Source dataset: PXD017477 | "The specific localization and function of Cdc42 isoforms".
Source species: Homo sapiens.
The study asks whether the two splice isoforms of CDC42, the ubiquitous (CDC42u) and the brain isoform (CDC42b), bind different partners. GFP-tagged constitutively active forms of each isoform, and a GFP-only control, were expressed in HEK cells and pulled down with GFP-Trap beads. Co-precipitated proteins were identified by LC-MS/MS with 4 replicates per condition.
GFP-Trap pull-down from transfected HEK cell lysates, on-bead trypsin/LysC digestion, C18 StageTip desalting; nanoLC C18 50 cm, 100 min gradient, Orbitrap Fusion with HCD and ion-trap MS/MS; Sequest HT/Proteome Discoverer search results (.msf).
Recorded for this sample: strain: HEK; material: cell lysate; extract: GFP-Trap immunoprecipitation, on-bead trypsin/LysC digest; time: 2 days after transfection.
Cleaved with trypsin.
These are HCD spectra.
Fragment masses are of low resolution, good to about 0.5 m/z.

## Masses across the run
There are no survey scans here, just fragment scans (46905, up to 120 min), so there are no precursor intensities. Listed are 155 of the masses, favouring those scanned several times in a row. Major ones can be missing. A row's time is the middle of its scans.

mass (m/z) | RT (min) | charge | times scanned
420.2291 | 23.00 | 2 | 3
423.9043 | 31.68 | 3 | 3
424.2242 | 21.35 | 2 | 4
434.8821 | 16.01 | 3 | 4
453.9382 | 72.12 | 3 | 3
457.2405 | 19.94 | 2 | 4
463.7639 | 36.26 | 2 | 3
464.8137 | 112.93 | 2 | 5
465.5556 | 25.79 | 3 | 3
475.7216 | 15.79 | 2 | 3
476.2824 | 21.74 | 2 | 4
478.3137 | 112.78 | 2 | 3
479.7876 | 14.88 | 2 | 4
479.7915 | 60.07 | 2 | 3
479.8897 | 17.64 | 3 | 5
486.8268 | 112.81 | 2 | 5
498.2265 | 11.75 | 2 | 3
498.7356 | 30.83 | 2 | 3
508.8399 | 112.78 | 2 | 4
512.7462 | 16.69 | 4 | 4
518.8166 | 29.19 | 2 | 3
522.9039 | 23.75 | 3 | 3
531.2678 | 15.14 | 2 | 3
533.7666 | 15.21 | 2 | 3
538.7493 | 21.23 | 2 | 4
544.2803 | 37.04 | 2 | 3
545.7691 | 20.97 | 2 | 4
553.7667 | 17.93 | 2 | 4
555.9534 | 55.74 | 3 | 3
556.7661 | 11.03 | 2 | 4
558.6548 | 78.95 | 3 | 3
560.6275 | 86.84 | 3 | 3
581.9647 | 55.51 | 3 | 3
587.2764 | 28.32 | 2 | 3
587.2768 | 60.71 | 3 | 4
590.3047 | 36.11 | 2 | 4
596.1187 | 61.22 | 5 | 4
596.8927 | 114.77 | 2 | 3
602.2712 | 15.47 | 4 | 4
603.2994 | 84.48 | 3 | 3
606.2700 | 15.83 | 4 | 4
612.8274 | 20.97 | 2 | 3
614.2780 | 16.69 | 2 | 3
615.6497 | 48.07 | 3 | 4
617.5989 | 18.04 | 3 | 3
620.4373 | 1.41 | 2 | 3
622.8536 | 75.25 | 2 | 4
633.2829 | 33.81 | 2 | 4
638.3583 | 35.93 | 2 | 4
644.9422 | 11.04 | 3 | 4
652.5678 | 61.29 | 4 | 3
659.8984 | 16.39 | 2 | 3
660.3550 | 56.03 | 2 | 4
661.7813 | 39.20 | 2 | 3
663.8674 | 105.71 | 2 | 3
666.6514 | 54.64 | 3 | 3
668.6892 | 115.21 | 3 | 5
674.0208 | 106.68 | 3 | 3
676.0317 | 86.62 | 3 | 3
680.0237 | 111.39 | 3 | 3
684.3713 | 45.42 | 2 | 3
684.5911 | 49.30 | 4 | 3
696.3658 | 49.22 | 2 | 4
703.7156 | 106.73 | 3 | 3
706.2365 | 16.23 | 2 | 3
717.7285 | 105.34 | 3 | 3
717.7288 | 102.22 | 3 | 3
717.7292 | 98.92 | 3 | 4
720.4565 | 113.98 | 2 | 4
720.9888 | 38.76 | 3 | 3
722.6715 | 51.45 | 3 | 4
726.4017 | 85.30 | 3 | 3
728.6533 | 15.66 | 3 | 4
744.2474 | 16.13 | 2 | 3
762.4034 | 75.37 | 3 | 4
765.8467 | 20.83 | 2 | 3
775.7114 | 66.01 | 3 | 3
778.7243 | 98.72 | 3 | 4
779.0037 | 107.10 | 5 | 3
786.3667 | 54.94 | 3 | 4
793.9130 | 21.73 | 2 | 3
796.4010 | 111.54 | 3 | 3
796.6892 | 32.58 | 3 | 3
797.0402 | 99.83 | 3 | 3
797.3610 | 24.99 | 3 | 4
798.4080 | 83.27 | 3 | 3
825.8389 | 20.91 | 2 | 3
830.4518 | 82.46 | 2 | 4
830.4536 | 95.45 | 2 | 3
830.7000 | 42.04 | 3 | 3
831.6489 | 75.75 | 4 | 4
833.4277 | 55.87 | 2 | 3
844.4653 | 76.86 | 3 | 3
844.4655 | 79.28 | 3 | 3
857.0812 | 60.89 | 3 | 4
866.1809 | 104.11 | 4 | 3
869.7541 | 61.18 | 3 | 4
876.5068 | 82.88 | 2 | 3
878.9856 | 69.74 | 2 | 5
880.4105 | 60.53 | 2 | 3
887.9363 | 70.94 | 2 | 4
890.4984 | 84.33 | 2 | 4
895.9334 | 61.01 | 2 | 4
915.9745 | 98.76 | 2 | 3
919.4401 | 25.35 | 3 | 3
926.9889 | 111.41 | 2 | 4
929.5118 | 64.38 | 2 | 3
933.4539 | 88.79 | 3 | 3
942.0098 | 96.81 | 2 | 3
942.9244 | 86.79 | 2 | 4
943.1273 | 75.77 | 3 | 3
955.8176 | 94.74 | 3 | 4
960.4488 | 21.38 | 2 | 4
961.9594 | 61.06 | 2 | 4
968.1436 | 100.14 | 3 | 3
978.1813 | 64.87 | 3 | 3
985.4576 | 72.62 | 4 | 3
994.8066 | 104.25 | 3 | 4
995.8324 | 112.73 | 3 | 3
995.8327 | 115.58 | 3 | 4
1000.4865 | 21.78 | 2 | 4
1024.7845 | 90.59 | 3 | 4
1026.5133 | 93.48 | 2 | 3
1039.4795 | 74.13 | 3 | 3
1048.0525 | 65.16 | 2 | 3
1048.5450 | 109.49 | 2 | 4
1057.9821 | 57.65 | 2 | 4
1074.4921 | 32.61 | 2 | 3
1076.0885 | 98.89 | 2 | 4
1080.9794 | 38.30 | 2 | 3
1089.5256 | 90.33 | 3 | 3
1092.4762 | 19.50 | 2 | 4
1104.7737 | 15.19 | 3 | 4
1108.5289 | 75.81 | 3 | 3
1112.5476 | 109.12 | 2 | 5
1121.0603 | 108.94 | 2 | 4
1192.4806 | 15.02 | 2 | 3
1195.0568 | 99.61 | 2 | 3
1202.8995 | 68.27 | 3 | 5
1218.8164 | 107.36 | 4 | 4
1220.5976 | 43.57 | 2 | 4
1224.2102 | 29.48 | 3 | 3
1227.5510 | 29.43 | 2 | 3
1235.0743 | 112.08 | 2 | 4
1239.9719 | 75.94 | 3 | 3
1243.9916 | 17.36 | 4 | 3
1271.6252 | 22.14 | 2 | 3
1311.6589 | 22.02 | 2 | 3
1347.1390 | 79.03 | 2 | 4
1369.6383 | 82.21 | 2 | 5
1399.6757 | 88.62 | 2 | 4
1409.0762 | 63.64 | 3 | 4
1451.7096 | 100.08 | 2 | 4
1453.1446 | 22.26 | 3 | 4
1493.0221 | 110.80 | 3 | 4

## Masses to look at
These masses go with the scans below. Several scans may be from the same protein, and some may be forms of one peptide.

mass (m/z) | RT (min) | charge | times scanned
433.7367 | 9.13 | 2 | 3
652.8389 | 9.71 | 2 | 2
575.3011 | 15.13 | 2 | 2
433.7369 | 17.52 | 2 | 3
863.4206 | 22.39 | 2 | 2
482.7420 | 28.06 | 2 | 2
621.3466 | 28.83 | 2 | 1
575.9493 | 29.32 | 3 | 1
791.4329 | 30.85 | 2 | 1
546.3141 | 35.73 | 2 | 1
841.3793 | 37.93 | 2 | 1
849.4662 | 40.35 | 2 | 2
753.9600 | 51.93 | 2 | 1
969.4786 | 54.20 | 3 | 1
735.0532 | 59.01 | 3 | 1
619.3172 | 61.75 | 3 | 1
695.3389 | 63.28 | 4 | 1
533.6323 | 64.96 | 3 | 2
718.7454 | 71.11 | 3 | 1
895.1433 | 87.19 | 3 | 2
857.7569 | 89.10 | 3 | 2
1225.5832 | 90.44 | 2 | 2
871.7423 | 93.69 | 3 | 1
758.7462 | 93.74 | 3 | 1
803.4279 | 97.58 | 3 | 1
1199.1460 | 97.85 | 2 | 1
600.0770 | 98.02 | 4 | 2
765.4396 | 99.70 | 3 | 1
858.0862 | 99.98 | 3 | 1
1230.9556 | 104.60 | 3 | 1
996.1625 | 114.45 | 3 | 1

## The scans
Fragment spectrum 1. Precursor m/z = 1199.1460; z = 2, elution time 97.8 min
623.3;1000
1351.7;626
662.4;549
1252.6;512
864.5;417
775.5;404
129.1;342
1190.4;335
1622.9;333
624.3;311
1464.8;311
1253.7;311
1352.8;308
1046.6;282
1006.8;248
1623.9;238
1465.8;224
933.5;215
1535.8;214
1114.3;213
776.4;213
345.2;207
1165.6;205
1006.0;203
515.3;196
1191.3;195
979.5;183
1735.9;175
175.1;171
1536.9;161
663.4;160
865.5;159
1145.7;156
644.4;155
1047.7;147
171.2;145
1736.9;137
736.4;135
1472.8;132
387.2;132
Marked peaks: {"171.2": "b2", "175.1": "y1", "345.2": "y3-H2O", "387.2": "b4", "515.3": "b5", "623.3": "y5", "624.3": "y5 M+1", "644.4": "b6-H2O", "662.4": "b6", "663.4": "b6 M+1", "736.4": "y6", "775.5": "b7", "776.4": "b7 M+1", "864.5": "y7", "865.5": "y7 M+1", "933.5": "b9", "979.5": "y8", "1006.0": "y18 2+", "1046.6": "b10", "1047.7": "b10 M+1", "1114.3": "y20 2+", "1145.7": "b11", "1165.6": "y10", "1190.4": "p-H2O 2+", "1252.6": "y11", "1253.7": "y11 M+1", "1351.7": "y12", "1352.8": "y12 M+1", "1464.8": "y13", "1465.8": "y13 M+1", "1535.8": "y14", "1536.9": "y14 M+1", "1622.9": "y15", "1623.9": "y15 M+1", "1735.9": "y16", "1736.9": "y16 M+1"}
Matches:
* AVTDKFLSAIVSSVDKIPYGMR (confidence 99%)
Protein: Ras GTPase-activating-like protein IQGAP1 (IQGAP1, P46940)

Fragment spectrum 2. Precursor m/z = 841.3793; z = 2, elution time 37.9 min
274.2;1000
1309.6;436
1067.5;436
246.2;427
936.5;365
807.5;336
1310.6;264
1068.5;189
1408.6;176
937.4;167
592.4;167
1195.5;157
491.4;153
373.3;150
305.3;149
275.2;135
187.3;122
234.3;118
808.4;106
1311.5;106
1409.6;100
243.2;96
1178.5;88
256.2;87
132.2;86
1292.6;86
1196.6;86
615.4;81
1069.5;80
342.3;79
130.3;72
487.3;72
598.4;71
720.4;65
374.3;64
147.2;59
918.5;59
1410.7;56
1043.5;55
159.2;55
Marked peaks: {"130.3": "y1-NH3", "147.2": "y1", "159.2": "immonium W", "234.3": "y2", "246.2": "a2", "256.2": "b2-H2O", "274.2": "b2", "305.3": "y3", "373.3": "b3", "487.3": "b4", "491.4": "y5", "592.4": "y6", "615.4": "b5", "720.4": "y7", "807.5": "y8", "808.4": "y8 M+1", "918.5": "y9-H2O", "936.5": "y9", "937.4": "y9 M+1", "1067.5": "y10", "1068.5": "y10 M+1", "1178.5": "y11-NH3", "1195.5": "y11", "1196.6": "y11 M+1", "1292.6": "y12-NH3", "1309.6": "y12", "1310.6": "y12 M+1", "1408.6": "y13", "1409.6": "y13 M+1"}
Matches:
* SWVNQMESQTGEASK (confidence 99%)
Protein: Ras GTPase-activating-like protein IQGAP1 (IQGAP1, P46940)

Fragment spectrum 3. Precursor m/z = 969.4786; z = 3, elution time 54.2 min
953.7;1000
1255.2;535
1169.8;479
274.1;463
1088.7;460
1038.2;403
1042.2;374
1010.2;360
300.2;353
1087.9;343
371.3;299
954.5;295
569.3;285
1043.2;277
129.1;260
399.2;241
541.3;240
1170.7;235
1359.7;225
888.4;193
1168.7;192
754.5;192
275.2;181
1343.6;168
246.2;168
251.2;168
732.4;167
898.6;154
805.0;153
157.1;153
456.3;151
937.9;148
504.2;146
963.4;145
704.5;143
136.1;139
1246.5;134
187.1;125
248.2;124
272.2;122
Marked peaks: {"129.1": "y1-H2O", "136.1": "immonium Y", "157.1": "a2", "272.2": "a3", "300.2": "b3", "371.3": "a4", "399.2": "b4", "456.3": "y4-H2O or b5", "541.3": "a6", "569.3": "b6", "732.4": "b7", "888.4": "b9", "953.7": "y17 2+", "963.4": "p-H2O 3+", "1010.2": "y18 2+", "1087.9": "y20 2+", "1169.8": "y21 2+"}
Matches:
* SPDVGLYGVIPECGETYHSDLAEAKKK (confidence 90%)
Protein: Ras GTPase-activating-like protein IQGAP1 (IQGAP1, P46940)

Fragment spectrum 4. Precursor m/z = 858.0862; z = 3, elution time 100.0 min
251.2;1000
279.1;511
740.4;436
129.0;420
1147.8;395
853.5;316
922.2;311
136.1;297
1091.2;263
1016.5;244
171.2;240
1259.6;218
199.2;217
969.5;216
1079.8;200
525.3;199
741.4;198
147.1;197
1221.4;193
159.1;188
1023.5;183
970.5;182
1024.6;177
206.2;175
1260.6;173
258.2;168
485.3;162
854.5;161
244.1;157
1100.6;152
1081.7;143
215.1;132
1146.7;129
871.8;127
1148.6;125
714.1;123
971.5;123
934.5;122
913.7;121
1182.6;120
Marked peaks: {"129.0": "y1-H2O", "136.1": "immonium Y", "147.1": "y1", "251.2": "a2", "258.2": "y2-NH3", "279.1": "b2", "525.3": "y4", "740.4": "y6", "741.4": "y6 M+1", "853.5": "y7", "854.5": "y7 M+1", "1016.5": "y8", "1091.2": "y19 2+", "1147.8": "y20 2+", "1182.6": "b11-H2O", "1221.4": "y21 2+", "1259.6": "y10", "1260.6": "y10 M+1"}
Matches:
* MFLGDN[Deamidated]AHLSIINEYLSQSYQK (confidence 55%)
* MFLGDNAHLSIIN[Deamidated]EYLSQSYQK (confidence 20%)
The peaks do not settle the modification site.
Protein: Ras GTPase-activating-like protein IQGAP1 (IQGAP1, P46940), if the peptide is right

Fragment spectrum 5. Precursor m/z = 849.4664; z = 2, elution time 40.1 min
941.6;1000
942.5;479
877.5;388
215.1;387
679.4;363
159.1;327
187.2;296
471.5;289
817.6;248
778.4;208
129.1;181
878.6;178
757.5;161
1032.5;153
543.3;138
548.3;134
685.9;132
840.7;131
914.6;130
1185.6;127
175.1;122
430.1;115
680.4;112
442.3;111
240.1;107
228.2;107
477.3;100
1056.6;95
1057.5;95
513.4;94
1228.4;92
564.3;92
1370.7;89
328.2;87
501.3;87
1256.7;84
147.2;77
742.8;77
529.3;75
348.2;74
Marked peaks: {"129.1": "y1-H2O", "147.2": "y1", "187.2": "a2", "215.1": "b2", "328.2": "b3", "442.3": "b4", "471.5": "y8 2+", "501.3": "y4", "513.4": "b5", "685.9": "y12 2+", "742.8": "y13 2+", "757.5": "b7", "840.7": "p-H2O 2+", "941.6": "y8", "942.5": "y8 M+1", "1056.6": "y9", "1185.6": "y10", "1256.7": "y11", "1370.7": "y12"}
Matches:
* TLINAEDPPM[Oxidation]VVVRK (confidence 99%)
Protein: Ras GTPase-activating-like protein IQGAP1 (IQGAP1, P46940)

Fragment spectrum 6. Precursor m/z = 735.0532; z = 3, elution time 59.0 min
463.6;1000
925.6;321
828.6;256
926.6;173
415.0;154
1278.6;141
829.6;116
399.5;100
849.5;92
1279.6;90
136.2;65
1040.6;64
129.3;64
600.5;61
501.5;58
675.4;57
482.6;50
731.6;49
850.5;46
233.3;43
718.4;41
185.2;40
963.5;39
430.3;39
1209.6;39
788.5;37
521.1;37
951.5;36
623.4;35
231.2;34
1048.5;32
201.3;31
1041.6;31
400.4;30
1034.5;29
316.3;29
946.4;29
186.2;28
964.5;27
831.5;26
Marked peaks: {"136.2": "immonium Y", "231.2": "b2", "415.0": "y7 2+", "463.6": "y8 2+", "501.5": "y4", "521.1": "y9 2+", "600.5": "y5", "623.4": "b5", "718.4": "b6-H2O", "731.6": "y6", "828.6": "y7", "829.6": "y7 M+1", "831.5": "b7-H2O", "849.5": "b7", "850.5": "b7 M+1", "925.6": "y8", "926.6": "y8 M+1", "946.4": "b8-NH3", "963.5": "b8", "964.5": "b8 M+1", "1034.5": "b9", "1040.6": "y9", "1041.6": "y9 M+1", "1278.6": "b11", "1279.6": "b11 M+1"}
Matches:
* DDYKTLINAEDPPMVVVRK (confidence 99%)
Protein: Ras GTPase-activating-like protein IQGAP1 (IQGAP1, P46940)

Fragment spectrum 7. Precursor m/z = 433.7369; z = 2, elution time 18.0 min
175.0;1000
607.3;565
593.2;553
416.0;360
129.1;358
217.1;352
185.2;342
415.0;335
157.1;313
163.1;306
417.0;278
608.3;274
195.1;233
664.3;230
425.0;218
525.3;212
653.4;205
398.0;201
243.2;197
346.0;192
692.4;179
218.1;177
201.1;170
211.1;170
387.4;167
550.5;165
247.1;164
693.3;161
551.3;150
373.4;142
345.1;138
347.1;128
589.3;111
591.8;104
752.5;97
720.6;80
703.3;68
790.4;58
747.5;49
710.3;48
Marked peaks: {"157.1": "y1-H2O", "175.0": "y1", "243.2": "b2-NH3", "425.0": "p-H2O 2+", "550.5": "y4", "589.3": "y5-H2O", "593.2": "b5", "607.3": "y5", "608.3": "y5 M+1", "664.3": "a6", "692.4": "b6"}
Matches:
* CRGYLVR (confidence 90%)
Protein: Ras GTPase-activating-like protein IQGAP1 (IQGAP1, P46940) (or a close relative)

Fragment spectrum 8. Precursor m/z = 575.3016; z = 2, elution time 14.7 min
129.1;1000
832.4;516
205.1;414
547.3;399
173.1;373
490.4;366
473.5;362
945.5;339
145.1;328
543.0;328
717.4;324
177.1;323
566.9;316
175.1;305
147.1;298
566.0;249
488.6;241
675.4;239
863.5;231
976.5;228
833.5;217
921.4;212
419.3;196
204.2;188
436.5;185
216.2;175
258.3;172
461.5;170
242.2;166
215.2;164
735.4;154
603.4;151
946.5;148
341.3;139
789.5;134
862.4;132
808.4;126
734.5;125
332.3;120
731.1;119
Marked peaks: {"129.1": "y1-H2O", "147.1": "y1", "177.1": "a2", "204.2": "y2", "205.1": "b2", "332.3": "y3", "419.3": "y4", "473.5": "y9 2+", "490.4": "y5", "547.3": "b5", "603.4": "y6", "717.4": "y7", "832.4": "y8", "833.5": "y8 M+1", "945.5": "y9"}
Matches:
* TCLDNLASKGK (confidence 90%)
Protein: Ras GTPase-activating-like protein IQGAP1 (IQGAP1, P46940)

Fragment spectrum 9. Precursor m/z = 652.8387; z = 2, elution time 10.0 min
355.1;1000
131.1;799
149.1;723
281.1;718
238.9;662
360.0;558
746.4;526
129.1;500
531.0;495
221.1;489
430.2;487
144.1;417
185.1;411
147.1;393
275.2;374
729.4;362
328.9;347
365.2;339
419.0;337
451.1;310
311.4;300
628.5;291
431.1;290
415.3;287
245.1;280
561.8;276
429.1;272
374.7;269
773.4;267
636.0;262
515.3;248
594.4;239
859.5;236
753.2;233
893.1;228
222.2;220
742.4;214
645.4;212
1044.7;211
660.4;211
Marked peaks: {"129.1": "y1-H2O", "147.1": "y1", "245.1": "b2", "275.2": "y2", "429.1": "b4-NH3", "430.2": "y7 2+", "515.3": "y4-NH3", "531.0": "y9 2+", "628.5": "y5-NH3", "645.4": "y5", "660.4": "b6", "746.4": "y6", "773.4": "b7", "859.5": "y7"}
Matches:
* EDSNLTLQEKK (confidence 99%)
Protein: Ras GTPase-activating-like protein IQGAP1 (IQGAP1, P46940)

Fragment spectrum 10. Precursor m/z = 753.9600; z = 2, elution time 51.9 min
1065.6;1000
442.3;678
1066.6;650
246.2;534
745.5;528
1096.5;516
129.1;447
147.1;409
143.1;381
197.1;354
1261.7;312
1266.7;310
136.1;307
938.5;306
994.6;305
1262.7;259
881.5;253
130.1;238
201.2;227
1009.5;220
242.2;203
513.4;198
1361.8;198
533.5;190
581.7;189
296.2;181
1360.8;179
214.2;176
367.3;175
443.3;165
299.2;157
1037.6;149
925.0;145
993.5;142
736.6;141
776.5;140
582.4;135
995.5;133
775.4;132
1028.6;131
Marked peaks: {"129.1": "y1-H2O", "147.1": "y1", "246.2": "y2", "442.3": "y4", "443.3": "y4 M+1", "513.4": "y5", "533.5": "b10 2+", "881.5": "b8", "994.6": "b9", "995.5": "b9 M+1", "1037.6": "a10", "1065.6": "b10", "1066.6": "b10 M+1", "1261.7": "b12", "1262.7": "b12 M+1", "1360.8": "b13"}
Matches:
* GQNALRQILAPVVK (confidence 90%)
Protein: Ras GTPase-activating-like protein IQGAP1 (IQGAP1, P46940)

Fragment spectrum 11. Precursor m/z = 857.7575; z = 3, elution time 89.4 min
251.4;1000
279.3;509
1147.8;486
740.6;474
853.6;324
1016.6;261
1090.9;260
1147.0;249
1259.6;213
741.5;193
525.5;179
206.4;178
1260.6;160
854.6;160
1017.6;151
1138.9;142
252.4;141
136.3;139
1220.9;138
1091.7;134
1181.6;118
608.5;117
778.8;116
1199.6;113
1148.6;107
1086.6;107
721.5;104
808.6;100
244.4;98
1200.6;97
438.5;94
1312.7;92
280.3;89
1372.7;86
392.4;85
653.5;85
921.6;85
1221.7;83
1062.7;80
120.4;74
Marked peaks: {"120.4": "immonium F", "136.3": "immonium Y", "251.4": "a2", "279.3": "b2", "392.4": "b3", "438.5": "y3", "525.5": "y4", "608.5": "y15 3+", "653.5": "y5", "721.5": "a7 or y19-H2O 3+", "740.6": "y6", "741.5": "y6 M+1", "778.8": "b14 2+", "853.6": "y7", "854.6": "y7 M+1", "1016.6": "y8", "1017.6": "y8 M+1", "1086.6": "b10", "1090.9": "y19 2+", "1147.0": "y20 2+", "1181.6": "b11-H2O", "1199.6": "b11", "1200.6": "b11 M+1", "1220.9": "y21 2+", "1259.6": "y10", "1260.6": "y10 M+1", "1312.7": "b12", "1372.7": "y11"}
Matches:
* MFLGDNAHLSIINEYLSQSYQK (confidence 99%)
Protein: Ras GTPase-activating-like protein IQGAP1 (IQGAP1, P46940)

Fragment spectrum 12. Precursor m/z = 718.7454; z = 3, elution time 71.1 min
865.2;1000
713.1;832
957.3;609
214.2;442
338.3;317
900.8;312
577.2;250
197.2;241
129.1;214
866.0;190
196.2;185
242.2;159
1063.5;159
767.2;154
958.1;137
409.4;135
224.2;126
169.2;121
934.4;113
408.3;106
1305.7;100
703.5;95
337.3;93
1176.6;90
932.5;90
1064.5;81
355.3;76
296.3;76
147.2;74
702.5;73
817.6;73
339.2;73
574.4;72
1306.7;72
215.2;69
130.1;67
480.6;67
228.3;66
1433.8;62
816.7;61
Marked peaks: {"129.1": "y1-H2O", "147.2": "y1", "214.2": "a2", "224.2": "b2-H2O", "242.2": "b2", "337.3": "b3-H2O", "338.3": "b3-NH3", "355.3": "b3", "408.3": "b4-H2O", "409.4": "y7 2+", "574.4": "y5", "577.2": "y15 3+", "702.5": "y6", "703.5": "b7-H2O", "713.1": "p-H2O 3+", "767.2": "y13 2+", "816.7": "y14 2+", "817.6": "y7", "865.2": "y15 2+", "900.8": "y16 2+", "932.5": "y8", "957.3": "y17 2+", "1063.5": "y9", "1064.5": "y9 M+1", "1176.6": "y10", "1305.7": "y11", "1306.7": "y11 M+1", "1433.8": "y12"}
Matches:
* QILAPVVKEIMDDKSLNIK (confidence 99%)
Protein: Ras GTPase-activating-like protein IQGAP1 (IQGAP1, P46940)

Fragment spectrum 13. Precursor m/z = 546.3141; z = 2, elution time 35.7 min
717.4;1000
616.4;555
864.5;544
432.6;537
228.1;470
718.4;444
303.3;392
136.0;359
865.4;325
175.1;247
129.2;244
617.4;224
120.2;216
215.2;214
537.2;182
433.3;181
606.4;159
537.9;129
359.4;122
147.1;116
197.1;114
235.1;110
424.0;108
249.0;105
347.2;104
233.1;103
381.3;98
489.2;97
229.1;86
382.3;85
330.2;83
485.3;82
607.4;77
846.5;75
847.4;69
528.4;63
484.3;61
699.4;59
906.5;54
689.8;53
Marked peaks: {"120.2": "immonium F", "175.1": "y1", "228.1": "b3", "303.3": "y2", "347.2": "a4", "359.4": "y6 2+", "432.6": "y7 2+", "489.2": "y8 2+", "528.4": "y4-NH3", "537.2": "p-H2O 2+", "616.4": "y5", "617.4": "y5 M+1", "699.4": "y6-H2O", "717.4": "y6", "718.4": "y6 M+1", "846.5": "y7-H2O", "864.5": "y7", "865.4": "y7 M+1"}
Matches:
* GGLFTALEKR (confidence 99%)
Protein: Chromodomain-helicase-DNA-binding protein 1-like (CHD1L, Q86WJ1)

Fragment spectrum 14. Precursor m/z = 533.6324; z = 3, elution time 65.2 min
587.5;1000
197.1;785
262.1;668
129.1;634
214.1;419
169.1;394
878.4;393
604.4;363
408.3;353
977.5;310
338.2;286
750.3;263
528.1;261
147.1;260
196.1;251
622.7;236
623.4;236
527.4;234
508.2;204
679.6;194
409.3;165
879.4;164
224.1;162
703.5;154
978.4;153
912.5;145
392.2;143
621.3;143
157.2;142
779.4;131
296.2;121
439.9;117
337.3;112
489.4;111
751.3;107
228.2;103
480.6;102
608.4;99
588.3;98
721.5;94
Relative to scan 12, the neutral mass is about 555.34 Da lighter. Recurring here: scan 12's y1. Shifted by that mass: that scan's y7 to 262.1 (y2 here), y9 to 508.2 (y4 here), y10 to 621.3 (y5 here), y11 to 750.3 (y6 here), y12 to 878.4 (y7 here).
Marked peaks: {"129.1": "y1-H2O", "147.1": "y1", "214.1": "a2", "224.1": "b2-H2O", "262.1": "y2", "337.3": "b3-H2O", "338.2": "b3-NH3", "392.2": "y10 3+", "408.3": "b4-H2O", "439.9": "y7 2+", "489.4": "y8 2+", "508.2": "y4", "587.5": "y10 2+", "604.4": "b6-H2O", "621.3": "y5", "622.7": "y11 2+", "679.6": "y12 2+", "703.5": "b7-H2O", "721.5": "b7", "750.3": "y6", "751.3": "y6 M+1", "878.4": "y7", "879.4": "y7 M+1", "977.5": "y8", "978.4": "y8 M+1"}
Matches:
* QILAPVVKEIMDDK (confidence 99%)
Protein: Ras GTPase-activating-like protein IQGAP1 (IQGAP1, P46940)

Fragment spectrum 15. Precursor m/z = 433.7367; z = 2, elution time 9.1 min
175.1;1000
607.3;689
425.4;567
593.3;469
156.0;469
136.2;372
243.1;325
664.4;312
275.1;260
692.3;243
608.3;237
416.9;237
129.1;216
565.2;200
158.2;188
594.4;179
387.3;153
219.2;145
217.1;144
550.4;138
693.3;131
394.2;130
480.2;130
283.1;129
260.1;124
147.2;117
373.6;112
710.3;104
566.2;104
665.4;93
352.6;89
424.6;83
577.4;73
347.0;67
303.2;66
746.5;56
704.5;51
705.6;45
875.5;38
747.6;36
Same precursor as scan 7, but 9 min earlier. Recurring here: that scan's b5, b6, y1, y4 and y5.
Marked peaks: {"136.2": "immonium Y", "158.2": "y1-NH3", "175.1": "y1", "243.1": "b2-NH3", "260.1": "b2", "387.3": "y3", "424.6": "p-H2O 2+", "480.2": "b4", "550.4": "y4", "593.3": "b5", "594.4": "b5 M+1", "607.3": "y5", "608.3": "y5 M+1", "692.3": "b6", "693.3": "b6 M+1", "746.5": "y6-NH3"}
Matches:
* CRGYLVR (confidence 90%)
Protein: Ras GTPase-activating-like protein IQGAP1 (IQGAP1, P46940) (or a close relative)

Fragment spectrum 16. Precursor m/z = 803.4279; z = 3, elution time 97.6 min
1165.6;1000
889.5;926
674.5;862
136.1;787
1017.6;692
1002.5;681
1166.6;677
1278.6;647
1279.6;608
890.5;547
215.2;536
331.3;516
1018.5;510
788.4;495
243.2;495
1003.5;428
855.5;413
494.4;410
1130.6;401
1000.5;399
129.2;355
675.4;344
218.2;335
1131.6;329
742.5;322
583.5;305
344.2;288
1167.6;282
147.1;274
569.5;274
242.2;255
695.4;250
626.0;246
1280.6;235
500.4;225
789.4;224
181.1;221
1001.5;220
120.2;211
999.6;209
Marked peaks: {"120.2": "immonium F", "129.2": "y1-H2O", "136.1": "immonium Y", "147.1": "y1", "215.2": "a2", "218.2": "y2", "243.2": "b2", "331.3": "y3", "494.4": "y4", "583.5": "b9 2+", "674.5": "y6", "675.4": "y6 M+1", "742.5": "b6", "788.4": "y7", "789.4": "y7 M+1", "855.5": "b7", "889.5": "y8", "890.5": "y8 M+1", "999.6": "y9-H2O", "1002.5": "b8", "1003.5": "b8 M+1", "1017.6": "y9", "1018.5": "y9 M+1", "1130.6": "y10", "1165.6": "b9", "1166.6": "b9 M+1", "1278.6": "b10", "1279.6": "b10 M+1"}
Matches:
* LEAYQHLFYLLQTNPT[Dehydrated]YLAK (confidence 70%)
* LEAYQHLFYLLQT[Dehydrated]NPTYLAK (confidence 15%)
The peaks do not settle the modification site.
Protein: Ras GTPase-activating-like protein IQGAP1 (IQGAP1, P46940)

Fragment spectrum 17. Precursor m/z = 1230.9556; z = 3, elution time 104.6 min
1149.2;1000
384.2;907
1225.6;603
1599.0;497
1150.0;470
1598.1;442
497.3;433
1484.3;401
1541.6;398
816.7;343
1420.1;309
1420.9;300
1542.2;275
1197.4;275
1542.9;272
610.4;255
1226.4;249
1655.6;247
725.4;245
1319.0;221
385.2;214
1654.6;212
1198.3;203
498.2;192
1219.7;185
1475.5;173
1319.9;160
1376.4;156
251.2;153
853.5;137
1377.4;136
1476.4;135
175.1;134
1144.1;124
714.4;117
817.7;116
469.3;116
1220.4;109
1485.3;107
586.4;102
Marked peaks: {"175.1": "y1", "384.2": "b3", "385.2": "b3 M+1", "469.3": "a4", "497.3": "b4", "498.2": "b4 M+1", "610.4": "b5", "714.4": "y6", "725.4": "b6", "816.7": "y13 2+", "853.5": "b7", "1149.2": "y28 3+", "1197.4": "y19 2+", "1319.0": "y21 2+", "1376.4": "y22 2+", "1420.1": "y23 2+", "1541.6": "y25 2+", "1598.1": "y26 2+", "1654.6": "y27 2+"}
Matches:
* FVHLLDQSDQDFQEELDLMKMREEVITLIR (confidence 90%)
Protein: Ras GTPase-activating-like protein IQGAP1 (IQGAP1, P46940)

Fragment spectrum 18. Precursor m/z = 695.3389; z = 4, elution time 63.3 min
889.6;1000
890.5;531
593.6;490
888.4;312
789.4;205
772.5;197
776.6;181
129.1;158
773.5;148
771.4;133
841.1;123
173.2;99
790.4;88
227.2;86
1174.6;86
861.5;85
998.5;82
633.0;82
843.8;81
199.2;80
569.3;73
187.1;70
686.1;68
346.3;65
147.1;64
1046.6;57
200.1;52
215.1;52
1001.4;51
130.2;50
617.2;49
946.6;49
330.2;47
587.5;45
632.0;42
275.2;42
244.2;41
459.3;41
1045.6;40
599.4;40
Relative to scan 3, this peptide measures about 128.09 Da lighter. The peaks in common include that scan's b6 and b9. Shifted by that mass, divided by the ion's charge: that scan's y17 2+ to 889.6 (y16 2+ here).
Marked peaks: {"129.1": "y1-H2O", "147.1": "y1", "275.2": "y2", "330.2": "y6 2+", "346.3": "y3", "569.3": "b6", "593.6": "y16 3+", "632.0": "y11 2+", "771.4": "b8-H2O", "776.6": "y14 2+", "789.4": "b8", "790.4": "b8 M+1", "841.1": "y15 2+", "861.5": "y8", "888.4": "b9", "889.6": "y16 2+", "998.5": "y9", "1001.4": "b10"}
Matches:
* SPDVGLYGVIPECGETYHSDLAEAKK (confidence 90%)
Protein: Ras GTPase-activating-like protein IQGAP1 (IQGAP1, P46940)

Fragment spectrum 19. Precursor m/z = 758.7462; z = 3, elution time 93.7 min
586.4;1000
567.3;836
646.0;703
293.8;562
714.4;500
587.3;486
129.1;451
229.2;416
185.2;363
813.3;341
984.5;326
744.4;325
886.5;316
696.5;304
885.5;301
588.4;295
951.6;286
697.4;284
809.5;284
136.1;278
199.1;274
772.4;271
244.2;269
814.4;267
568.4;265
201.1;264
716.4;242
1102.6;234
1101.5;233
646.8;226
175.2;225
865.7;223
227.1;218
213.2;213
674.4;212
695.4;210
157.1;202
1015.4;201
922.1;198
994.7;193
Marked peaks: {"157.1": "y1-H2O", "175.2": "y1", "293.8": "b5 2+", "586.4": "b5", "587.3": "b5 M+1", "646.0": "b11 2+", "695.4": "b12 2+", "772.4": "y6", "885.5": "y7", "922.1": "y16-H2O 2+", "984.5": "y8"}
Matches:
* TRRGDVTFLEDVLNEIQLR (confidence 90%)
Protein: Probable arginine--tRNA ligase, mitochondrial (RARS2, Q5T160)

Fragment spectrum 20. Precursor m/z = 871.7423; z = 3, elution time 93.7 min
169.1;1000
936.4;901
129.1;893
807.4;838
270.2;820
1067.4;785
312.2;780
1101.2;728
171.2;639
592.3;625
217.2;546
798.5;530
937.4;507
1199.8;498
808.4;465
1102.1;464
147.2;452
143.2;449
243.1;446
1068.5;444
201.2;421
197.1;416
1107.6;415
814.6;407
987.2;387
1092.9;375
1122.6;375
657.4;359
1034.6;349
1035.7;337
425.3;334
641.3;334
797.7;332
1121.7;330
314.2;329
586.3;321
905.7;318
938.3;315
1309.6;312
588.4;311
Compared with scan 2, the neutral mass is about 931.46 Da heavier. Shared peaks include that scan's y1, y6, y8, y9, y10 and y12.
Marked peaks: {"129.1": "y1-H2O", "147.2": "y1", "217.2": "b2", "314.2": "b3", "592.3": "y6", "641.3": "b6", "807.4": "y8", "808.4": "y8 M+1", "905.7": "y16 2+", "936.4": "y9", "937.4": "y9 M+1", "987.2": "y17 2+", "1067.4": "y10", "1068.5": "y10 M+1", "1101.2": "y19 2+", "1309.6": "y12"}
Matches:
* TDPVDIYKSWVNQMESQTGEASK (confidence 99%)
Protein: Ras GTPase-activating-like protein IQGAP1 (IQGAP1, P46940)

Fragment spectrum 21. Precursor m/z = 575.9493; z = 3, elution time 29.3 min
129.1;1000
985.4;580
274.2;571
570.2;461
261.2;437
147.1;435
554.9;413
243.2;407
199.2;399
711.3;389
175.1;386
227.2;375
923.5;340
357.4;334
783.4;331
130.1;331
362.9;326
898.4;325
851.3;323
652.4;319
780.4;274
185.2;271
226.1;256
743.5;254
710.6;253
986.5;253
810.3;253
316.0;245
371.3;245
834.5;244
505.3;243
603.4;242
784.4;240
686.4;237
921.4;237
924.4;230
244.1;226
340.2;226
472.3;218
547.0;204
Marked peaks: {"129.1": "y1-H2O", "147.1": "y1", "226.1": "b2-NH3", "243.2": "b2", "261.2": "y2", "371.3": "b3", "472.3": "b8 2+ or a4", "505.3": "y4", "570.2": "p-H2O 3+", "652.4": "y5", "783.4": "y6", "898.4": "y7", "985.4": "y8", "986.5": "y8 M+1"}
Matches:
* KNKEQLSDMM[Oxidation]MINK (confidence 70%)
* KNKEQLSDMMM[Oxidation]INK (confidence 25%)
The peaks do not settle the modification site.
Protein: Ras GTPase-activating-like protein IQGAP1 (IQGAP1, P46940)

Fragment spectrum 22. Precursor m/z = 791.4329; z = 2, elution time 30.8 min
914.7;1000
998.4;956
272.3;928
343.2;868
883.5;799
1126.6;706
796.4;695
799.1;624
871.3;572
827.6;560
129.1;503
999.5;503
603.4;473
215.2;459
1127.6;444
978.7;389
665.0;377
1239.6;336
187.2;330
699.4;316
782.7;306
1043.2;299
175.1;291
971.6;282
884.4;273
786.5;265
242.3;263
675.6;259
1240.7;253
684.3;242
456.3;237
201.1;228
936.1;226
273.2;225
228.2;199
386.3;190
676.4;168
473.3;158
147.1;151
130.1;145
Marked peaks: {"175.1": "y1", "187.2": "a2", "215.2": "b2", "228.2": "y2-H2O", "343.2": "b3", "456.3": "b4", "473.3": "y5", "675.6": "y13-H2O 2+", "684.3": "y13 2+", "699.4": "y7 or b6", "782.7": "p-H2O 2+", "786.5": "b7", "796.4": "y8", "883.5": "y9", "884.4": "y9 M+1", "998.4": "y10", "999.5": "y10 M+1", "1126.6": "y11", "1127.6": "y11 M+1", "1239.6": "y12", "1240.7": "y12 M+1"}
Matches:
* TLQIKDSPPEVAGAR (confidence 99%)
Protein: Probable arginine--tRNA ligase, mitochondrial (RARS2, Q5T160)

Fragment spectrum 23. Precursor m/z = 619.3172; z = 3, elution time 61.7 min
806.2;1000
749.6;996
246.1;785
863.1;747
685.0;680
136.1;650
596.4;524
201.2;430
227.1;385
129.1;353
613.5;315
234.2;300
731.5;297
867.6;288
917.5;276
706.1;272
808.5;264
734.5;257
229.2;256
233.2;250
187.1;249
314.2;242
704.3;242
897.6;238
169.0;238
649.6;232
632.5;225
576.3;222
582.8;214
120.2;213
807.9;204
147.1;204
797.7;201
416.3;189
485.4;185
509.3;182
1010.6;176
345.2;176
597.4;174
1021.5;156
Marked peaks: {"120.2": "immonium F", "129.1": "y1-H2O", "136.1": "immonium Y", "147.1": "y1", "229.2": "b2-NH3", "234.2": "y2", "246.1": "b2", "345.2": "y3-NH3", "509.3": "y4", "613.5": "p-H2O 3+", "649.6": "y10 2+", "685.0": "y11 2+", "749.6": "y12 2+", "806.2": "y13 2+", "863.1": "y14 2+"}
Matches:
* MNIEALRENLYFQSK (confidence 99%)
Protein: Alpha-catulin (CTNNAL1, Q9UBT7)

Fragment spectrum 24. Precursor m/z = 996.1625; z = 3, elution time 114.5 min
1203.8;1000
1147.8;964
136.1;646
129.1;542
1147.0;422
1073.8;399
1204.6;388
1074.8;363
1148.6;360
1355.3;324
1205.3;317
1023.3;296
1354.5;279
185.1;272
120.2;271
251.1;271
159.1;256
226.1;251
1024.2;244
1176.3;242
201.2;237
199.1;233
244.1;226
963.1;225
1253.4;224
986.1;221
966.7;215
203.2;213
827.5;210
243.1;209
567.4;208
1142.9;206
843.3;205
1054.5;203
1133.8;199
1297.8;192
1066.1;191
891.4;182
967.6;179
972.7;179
Marked peaks: {"120.2": "immonium F", "136.1": "immonium Y", "201.2": "y3 2+", "251.1": "a2", "827.5": "b14 2+", "1023.3": "y16 2+", "1054.5": "b9", "1073.8": "y17 2+", "1147.8": "y18 2+", "1203.8": "y19 2+", "1253.4": "y20 2+", "1354.5": "y22 2+"}
Matches:
* FMDSVIFTLYN[Deamidated]YASNQREEYLLLR (confidence 40%)
* FMDSVIFTLYNYASNQ[Deamidated]REEYLLLR (confidence 15%)
* FMDSVIFTLYNYASN[Deamidated]QREEYLLLR (confidence 15%)
* FMDSVIFTLYNYASNQREEYLLLR as its M+1 isotope (confidence 10%)
Protein: Ras GTPase-activating-like protein IQGAP1 (IQGAP1, P46940), if the peptide is right

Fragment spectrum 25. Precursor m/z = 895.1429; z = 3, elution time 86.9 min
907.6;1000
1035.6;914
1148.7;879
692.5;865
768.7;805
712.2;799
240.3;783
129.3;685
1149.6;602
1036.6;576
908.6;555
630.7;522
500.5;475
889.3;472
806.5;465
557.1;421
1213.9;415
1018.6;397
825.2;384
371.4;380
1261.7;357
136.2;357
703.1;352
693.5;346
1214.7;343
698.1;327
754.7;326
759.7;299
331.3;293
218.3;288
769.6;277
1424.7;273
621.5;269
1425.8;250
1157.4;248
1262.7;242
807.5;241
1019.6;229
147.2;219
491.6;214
Marked peaks: {"129.3": "y1-H2O", "136.2": "immonium Y", "147.2": "y1", "218.3": "y2", "331.3": "y3", "371.4": "b3", "491.6": "b8-H2O 2+", "500.5": "b8 2+", "557.1": "b9 2+", "621.5": "b10-H2O 2+", "692.5": "y6", "693.5": "y6 M+1", "703.1": "b11-H2O 2+", "712.2": "b11 2+", "759.7": "b12-H2O 2+", "768.7": "b12 2+", "806.5": "y7", "807.5": "y7 M+1", "825.2": "b13 2+", "907.6": "y8", "908.6": "y8 M+1", "1018.6": "y9-NH3", "1019.6": "y9-NH3 M+1", "1035.6": "y9", "1036.6": "y9 M+1", "1148.7": "y10", "1149.6": "y10 M+1", "1157.4": "y19 2+", "1213.9": "y20 2+", "1261.7": "y11", "1262.7": "y11 M+1", "1424.7": "y12", "1425.8": "y12 M+1"}
Matches:
* EKLEAYQHLFYLLQTNPTYLAK (confidence 99%)
Protein: Ras GTPase-activating-like protein IQGAP1 (IQGAP1, P46940)

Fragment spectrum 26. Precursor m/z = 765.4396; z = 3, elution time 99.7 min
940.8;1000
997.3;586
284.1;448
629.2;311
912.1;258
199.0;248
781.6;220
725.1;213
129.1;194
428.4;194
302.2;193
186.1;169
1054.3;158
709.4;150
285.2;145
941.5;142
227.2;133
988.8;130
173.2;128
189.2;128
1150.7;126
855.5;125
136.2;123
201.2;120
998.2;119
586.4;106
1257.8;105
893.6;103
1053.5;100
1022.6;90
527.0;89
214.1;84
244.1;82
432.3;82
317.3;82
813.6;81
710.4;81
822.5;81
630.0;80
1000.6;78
Marked peaks: {"189.2": "b2", "284.1": "b3-H2O", "302.2": "b3", "586.4": "b6", "709.4": "y6", "710.4": "y6 M+1", "725.1": "y13 2+", "781.6": "y14 2+", "822.5": "y7", "893.6": "y8", "912.1": "y16 2+", "940.8": "y17 2+", "997.3": "y18 2+", "1022.6": "y9", "1150.7": "y10"}
Matches:
* STIIGNFIANLKEALGHQVIR (confidence 99%)
Protein: Probable arginine--tRNA ligase, mitochondrial (RARS2, Q5T160)

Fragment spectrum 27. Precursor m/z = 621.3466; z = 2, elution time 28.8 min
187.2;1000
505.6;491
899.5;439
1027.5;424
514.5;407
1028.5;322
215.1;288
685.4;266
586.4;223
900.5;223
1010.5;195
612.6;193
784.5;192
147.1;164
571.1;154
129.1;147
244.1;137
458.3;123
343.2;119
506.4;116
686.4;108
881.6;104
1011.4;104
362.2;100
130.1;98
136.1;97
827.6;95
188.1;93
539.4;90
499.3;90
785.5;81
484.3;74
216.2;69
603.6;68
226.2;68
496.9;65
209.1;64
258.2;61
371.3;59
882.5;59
Marked peaks: {"129.1": "y1-H2O", "147.1": "y1", "187.2": "a2", "215.1": "b2", "258.2": "y2-NH3", "343.2": "b3", "362.2": "y3", "458.3": "b4", "484.3": "b9 2+", "499.3": "y4", "514.5": "y9 2+", "539.4": "b5-H2O or b10-H2O 2+", "571.1": "y10 2+", "586.4": "y5", "612.6": "p-H2O 2+", "685.4": "y6", "686.4": "y6 M+1", "784.5": "y7", "785.5": "y7 M+1", "899.5": "y8", "900.5": "y8 M+1", "1010.5": "y9-NH3", "1011.4": "y9-NH3 M+1", "1027.5": "y9", "1028.5": "y9 M+1"}
Matches:
* TLQDVVSHSKK (confidence 99%)
Protein: Ras GTPase-activating-like protein IQGAP1 (IQGAP1, P46940)

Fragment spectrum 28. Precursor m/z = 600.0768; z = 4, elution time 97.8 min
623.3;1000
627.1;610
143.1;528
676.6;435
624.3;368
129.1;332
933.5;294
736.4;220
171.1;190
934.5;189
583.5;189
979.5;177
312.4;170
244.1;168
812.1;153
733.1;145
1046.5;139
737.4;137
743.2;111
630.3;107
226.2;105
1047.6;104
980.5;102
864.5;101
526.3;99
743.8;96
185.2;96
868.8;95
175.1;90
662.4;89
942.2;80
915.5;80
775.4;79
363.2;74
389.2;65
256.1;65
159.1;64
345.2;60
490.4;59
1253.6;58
The same neutral mass as scan 1, at another charge and at about the same time. Shared peaks include that scan's b6, b7, b9, y1, y5, y6, y7 and y8.
Marked peaks: {"143.1": "a2", "171.1": "b2", "175.1": "y1", "244.1": "a3", "312.4": "y5 2+", "345.2": "y3-H2O", "363.2": "y3", "490.4": "y8 2+", "526.3": "y4", "583.5": "y10 2+", "623.3": "y5", "624.3": "y5 M+1", "627.1": "y11 2+", "662.4": "b6", "676.6": "y12 2+", "733.1": "y13 2+", "736.4": "y6", "737.4": "y6 M+1", "743.2": "y20 3+", "775.4": "b7", "812.1": "y15 2+", "864.5": "y7", "868.8": "y16 2+", "915.5": "b9-H2O", "933.5": "b9", "934.5": "b9 M+1", "942.2": "y17 2+", "979.5": "y8", "980.5": "y8 M+1", "1046.5": "b10 or b20 2+"}
Matches:
* AVTDKFLSAIVSSVDKIPYGMR (confidence 99%)
Protein: Ras GTPase-activating-like protein IQGAP1 (IQGAP1, P46940)

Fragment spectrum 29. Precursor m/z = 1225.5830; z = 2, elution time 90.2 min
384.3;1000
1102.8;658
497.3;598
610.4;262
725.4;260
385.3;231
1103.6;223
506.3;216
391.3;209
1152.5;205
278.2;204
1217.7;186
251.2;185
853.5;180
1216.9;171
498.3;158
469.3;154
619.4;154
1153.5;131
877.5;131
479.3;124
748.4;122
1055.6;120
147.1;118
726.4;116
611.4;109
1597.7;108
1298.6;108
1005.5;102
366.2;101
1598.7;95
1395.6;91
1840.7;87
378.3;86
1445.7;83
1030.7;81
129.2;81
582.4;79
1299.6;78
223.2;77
Against scan 17, this peptide measures about 1240.69 Da lighter. The peaks in common include that scan's b3, b4, b5, b6 and b7.
Marked peaks: {"129.2": "y1-H2O", "147.1": "y1", "278.2": "y2", "366.2": "b3-H2O", "384.3": "b3", "385.3": "b3 M+1", "391.3": "y3", "469.3": "a4", "479.3": "b4-H2O", "497.3": "b4", "498.3": "b4 M+1", "506.3": "y4", "582.4": "a5", "610.4": "b5", "611.4": "b5 M+1", "619.4": "y5", "725.4": "b6", "726.4": "b6 M+1", "748.4": "y6", "853.5": "b7", "877.5": "y7", "1005.5": "y8", "1030.7": "b17 2+", "1055.6": "b9", "1102.8": "y18 2+", "1152.5": "y9", "1153.5": "y9 M+1", "1216.9": "p-H2O 2+", "1298.6": "b11", "1299.6": "b11 M+1", "1395.6": "y11", "1445.7": "b12", "1597.7": "y13", "1598.7": "y13 M+1", "1840.7": "y15"}
Matches:
* FVHLLDQSDQDFQEELDLMK (confidence 99%)
Protein: Ras GTPase-activating-like protein IQGAP1 (IQGAP1, P46940)

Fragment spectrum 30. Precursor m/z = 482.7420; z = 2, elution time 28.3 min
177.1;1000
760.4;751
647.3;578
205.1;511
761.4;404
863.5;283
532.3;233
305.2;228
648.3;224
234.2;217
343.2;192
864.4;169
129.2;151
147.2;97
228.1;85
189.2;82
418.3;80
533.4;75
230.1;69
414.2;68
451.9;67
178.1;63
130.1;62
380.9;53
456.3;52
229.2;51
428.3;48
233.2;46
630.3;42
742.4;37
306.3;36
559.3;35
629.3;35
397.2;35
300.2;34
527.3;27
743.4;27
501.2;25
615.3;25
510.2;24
Compared with scan 8, the neutral mass is about 185.12 Da lighter. Recurring here: scan 8's b2 and y1. Shifted by that mass: that scan's y4 to 234.2 (y2 here), y5 to 305.2 (y3 here), y6 to 418.3 (y4 here), y7 to 532.3 (y5 here), y8 to 647.3 (y6 here).
Marked peaks: {"129.2": "y1-H2O", "147.2": "y1", "177.1": "a2", "205.1": "b2", "234.2": "y2", "300.2": "b3-H2O", "305.2": "y3", "380.9": "y7 2+", "418.3": "y4", "532.3": "y5", "533.4": "y5 M+1", "629.3": "y6-H2O", "630.3": "y6-NH3", "647.3": "y6", "648.3": "y6 M+1", "742.4": "y7-H2O", "760.4": "y7", "761.4": "y7 M+1", "863.5": "y8", "864.4": "y8 M+1"}
Matches:
* TCLDNLASK (confidence 90%)
Protein: Ras GTPase-activating-like protein IQGAP1 (IQGAP1, P46940)

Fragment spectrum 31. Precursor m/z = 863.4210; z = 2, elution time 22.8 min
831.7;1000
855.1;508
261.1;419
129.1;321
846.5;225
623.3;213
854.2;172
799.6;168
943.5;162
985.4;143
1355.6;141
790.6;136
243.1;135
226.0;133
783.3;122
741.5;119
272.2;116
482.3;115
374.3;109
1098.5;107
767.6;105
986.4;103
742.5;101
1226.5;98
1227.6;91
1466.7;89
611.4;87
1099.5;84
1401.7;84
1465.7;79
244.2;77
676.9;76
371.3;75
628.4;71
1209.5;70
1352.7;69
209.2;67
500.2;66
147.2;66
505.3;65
Marked peaks: {"129.1": "y1-H2O", "147.2": "y1", "226.0": "b2-NH3", "243.1": "b2", "261.1": "y2", "371.3": "b3", "374.3": "y3", "482.3": "b4-H2O", "500.2": "b4", "505.3": "y4", "611.4": "b10 2+ or b5-NH3", "628.4": "b5", "676.9": "b11 2+", "741.5": "b6", "783.3": "y6", "790.6": "b13 2+ or y13-H2O 2+", "799.6": "y13 2+", "854.2": "p-H2O 2+", "943.5": "b8", "985.4": "y8", "986.4": "y8 M+1", "1098.5": "y9", "1099.5": "y9 M+1", "1209.5": "y10-NH3", "1226.5": "y10", "1227.6": "y10 M+1", "1352.7": "b11", "1355.6": "y11", "1466.7": "y12-NH3"}
Matches:
* KNKEQLSDM[Oxidation]MMINK (confidence 55%)
* KNKEQLSDMM[Oxidation]MINK (confidence 40%)
The peaks do not settle the modification site.
Protein: Ras GTPase-activating-like protein IQGAP1 (IQGAP1, P46940)

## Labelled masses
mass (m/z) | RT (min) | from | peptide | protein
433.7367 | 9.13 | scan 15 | CRGYLVR | IQGAP1 (or a close relative)
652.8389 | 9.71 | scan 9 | EDSNLTLQEKK | IQGAP1
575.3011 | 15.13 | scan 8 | TCLDNLASKGK | IQGAP1
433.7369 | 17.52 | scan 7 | CRGYLVR | IQGAP1 (or a close relative)
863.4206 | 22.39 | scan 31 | KNKEQLSDM[Oxidation]MMINK (site uncertain) | IQGAP1
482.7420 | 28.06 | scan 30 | TCLDNLASK | IQGAP1
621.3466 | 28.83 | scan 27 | TLQDVVSHSKK | IQGAP1
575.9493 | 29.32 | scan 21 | KNKEQLSDMM[Oxidation]MINK (site uncertain) | IQGAP1
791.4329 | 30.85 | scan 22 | TLQIKDSPPEVAGAR | RARS2
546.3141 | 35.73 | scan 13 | GGLFTALEKR | CHD1L
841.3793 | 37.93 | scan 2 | SWVNQMESQTGEASK | IQGAP1
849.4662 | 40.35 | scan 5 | TLINAEDPPM[Oxidation]VVVRK | IQGAP1
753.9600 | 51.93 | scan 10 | GQNALRQILAPVVK | IQGAP1
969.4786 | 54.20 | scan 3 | SPDVGLYGVIPECGETYHSDLAEAKKK | IQGAP1
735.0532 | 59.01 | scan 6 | DDYKTLINAEDPPMVVVRK | IQGAP1
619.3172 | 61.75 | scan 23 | MNIEALRENLYFQSK | CTNNAL1
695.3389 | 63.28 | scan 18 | SPDVGLYGVIPECGETYHSDLAEAKK | IQGAP1
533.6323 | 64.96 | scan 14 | QILAPVVKEIMDDK | IQGAP1
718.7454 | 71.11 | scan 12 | QILAPVVKEIMDDKSLNIK | IQGAP1
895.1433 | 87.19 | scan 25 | EKLEAYQHLFYLLQTNPTYLAK | IQGAP1
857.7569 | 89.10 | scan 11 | MFLGDNAHLSIINEYLSQSYQK | IQGAP1
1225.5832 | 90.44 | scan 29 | FVHLLDQSDQDFQEELDLMK | IQGAP1
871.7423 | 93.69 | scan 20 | TDPVDIYKSWVNQMESQTGEASK | IQGAP1
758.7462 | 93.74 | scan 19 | TRRGDVTFLEDVLNEIQLR | RARS2
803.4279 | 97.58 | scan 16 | LEAYQHLFYLLQTNPT[Dehydrated]YLAK (site uncertain) | IQGAP1
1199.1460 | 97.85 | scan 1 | AVTDKFLSAIVSSVDKIPYGMR | IQGAP1
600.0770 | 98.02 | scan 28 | AVTDKFLSAIVSSVDKIPYGMR | IQGAP1
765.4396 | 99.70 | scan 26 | STIIGNFIANLKEALGHQVIR | RARS2
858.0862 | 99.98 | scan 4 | MFLGDN[Deamidated]AHLSIINEYLSQSYQK (uncertain) | IQGAP1, if the peptide is right
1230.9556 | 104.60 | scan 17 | FVHLLDQSDQDFQEELDLMKMREEVITLIR | IQGAP1
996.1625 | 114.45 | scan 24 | FMDSVIFTLYN[Deamidated]YASNQREEYLLLR (only a guess) | IQGAP1, if the peptide is right

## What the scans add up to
- Scans 1, 2, 3, 5, 6, 7, 8, 9, 10, 11, 12, 14, 15, 16, 17, 18, 20, 21, 25, 27, 28, 29, 30 and 31: 21 peptides of Ras GTPase-activating-like protein IQGAP1 (IQGAP1, P46940). These scans cover residues 648-674, 756-762, 853-901, 926-936, 940-953, 967-988, 1064-1111, 1140-1161, 1240-1261, 1446-1456 and 1533-1543 of its 1657 residues. 1 of the peptides could also come from a close relative. Scans 4 and 24 may belong here too.
- Scans 19, 22 and 26: 3 peptides of Probable arginine--tRNA ligase, mitochondrial (RARS2, Q5T160). These scans cover residues 147-167, 385-403 and 538-552 of its 578 residues.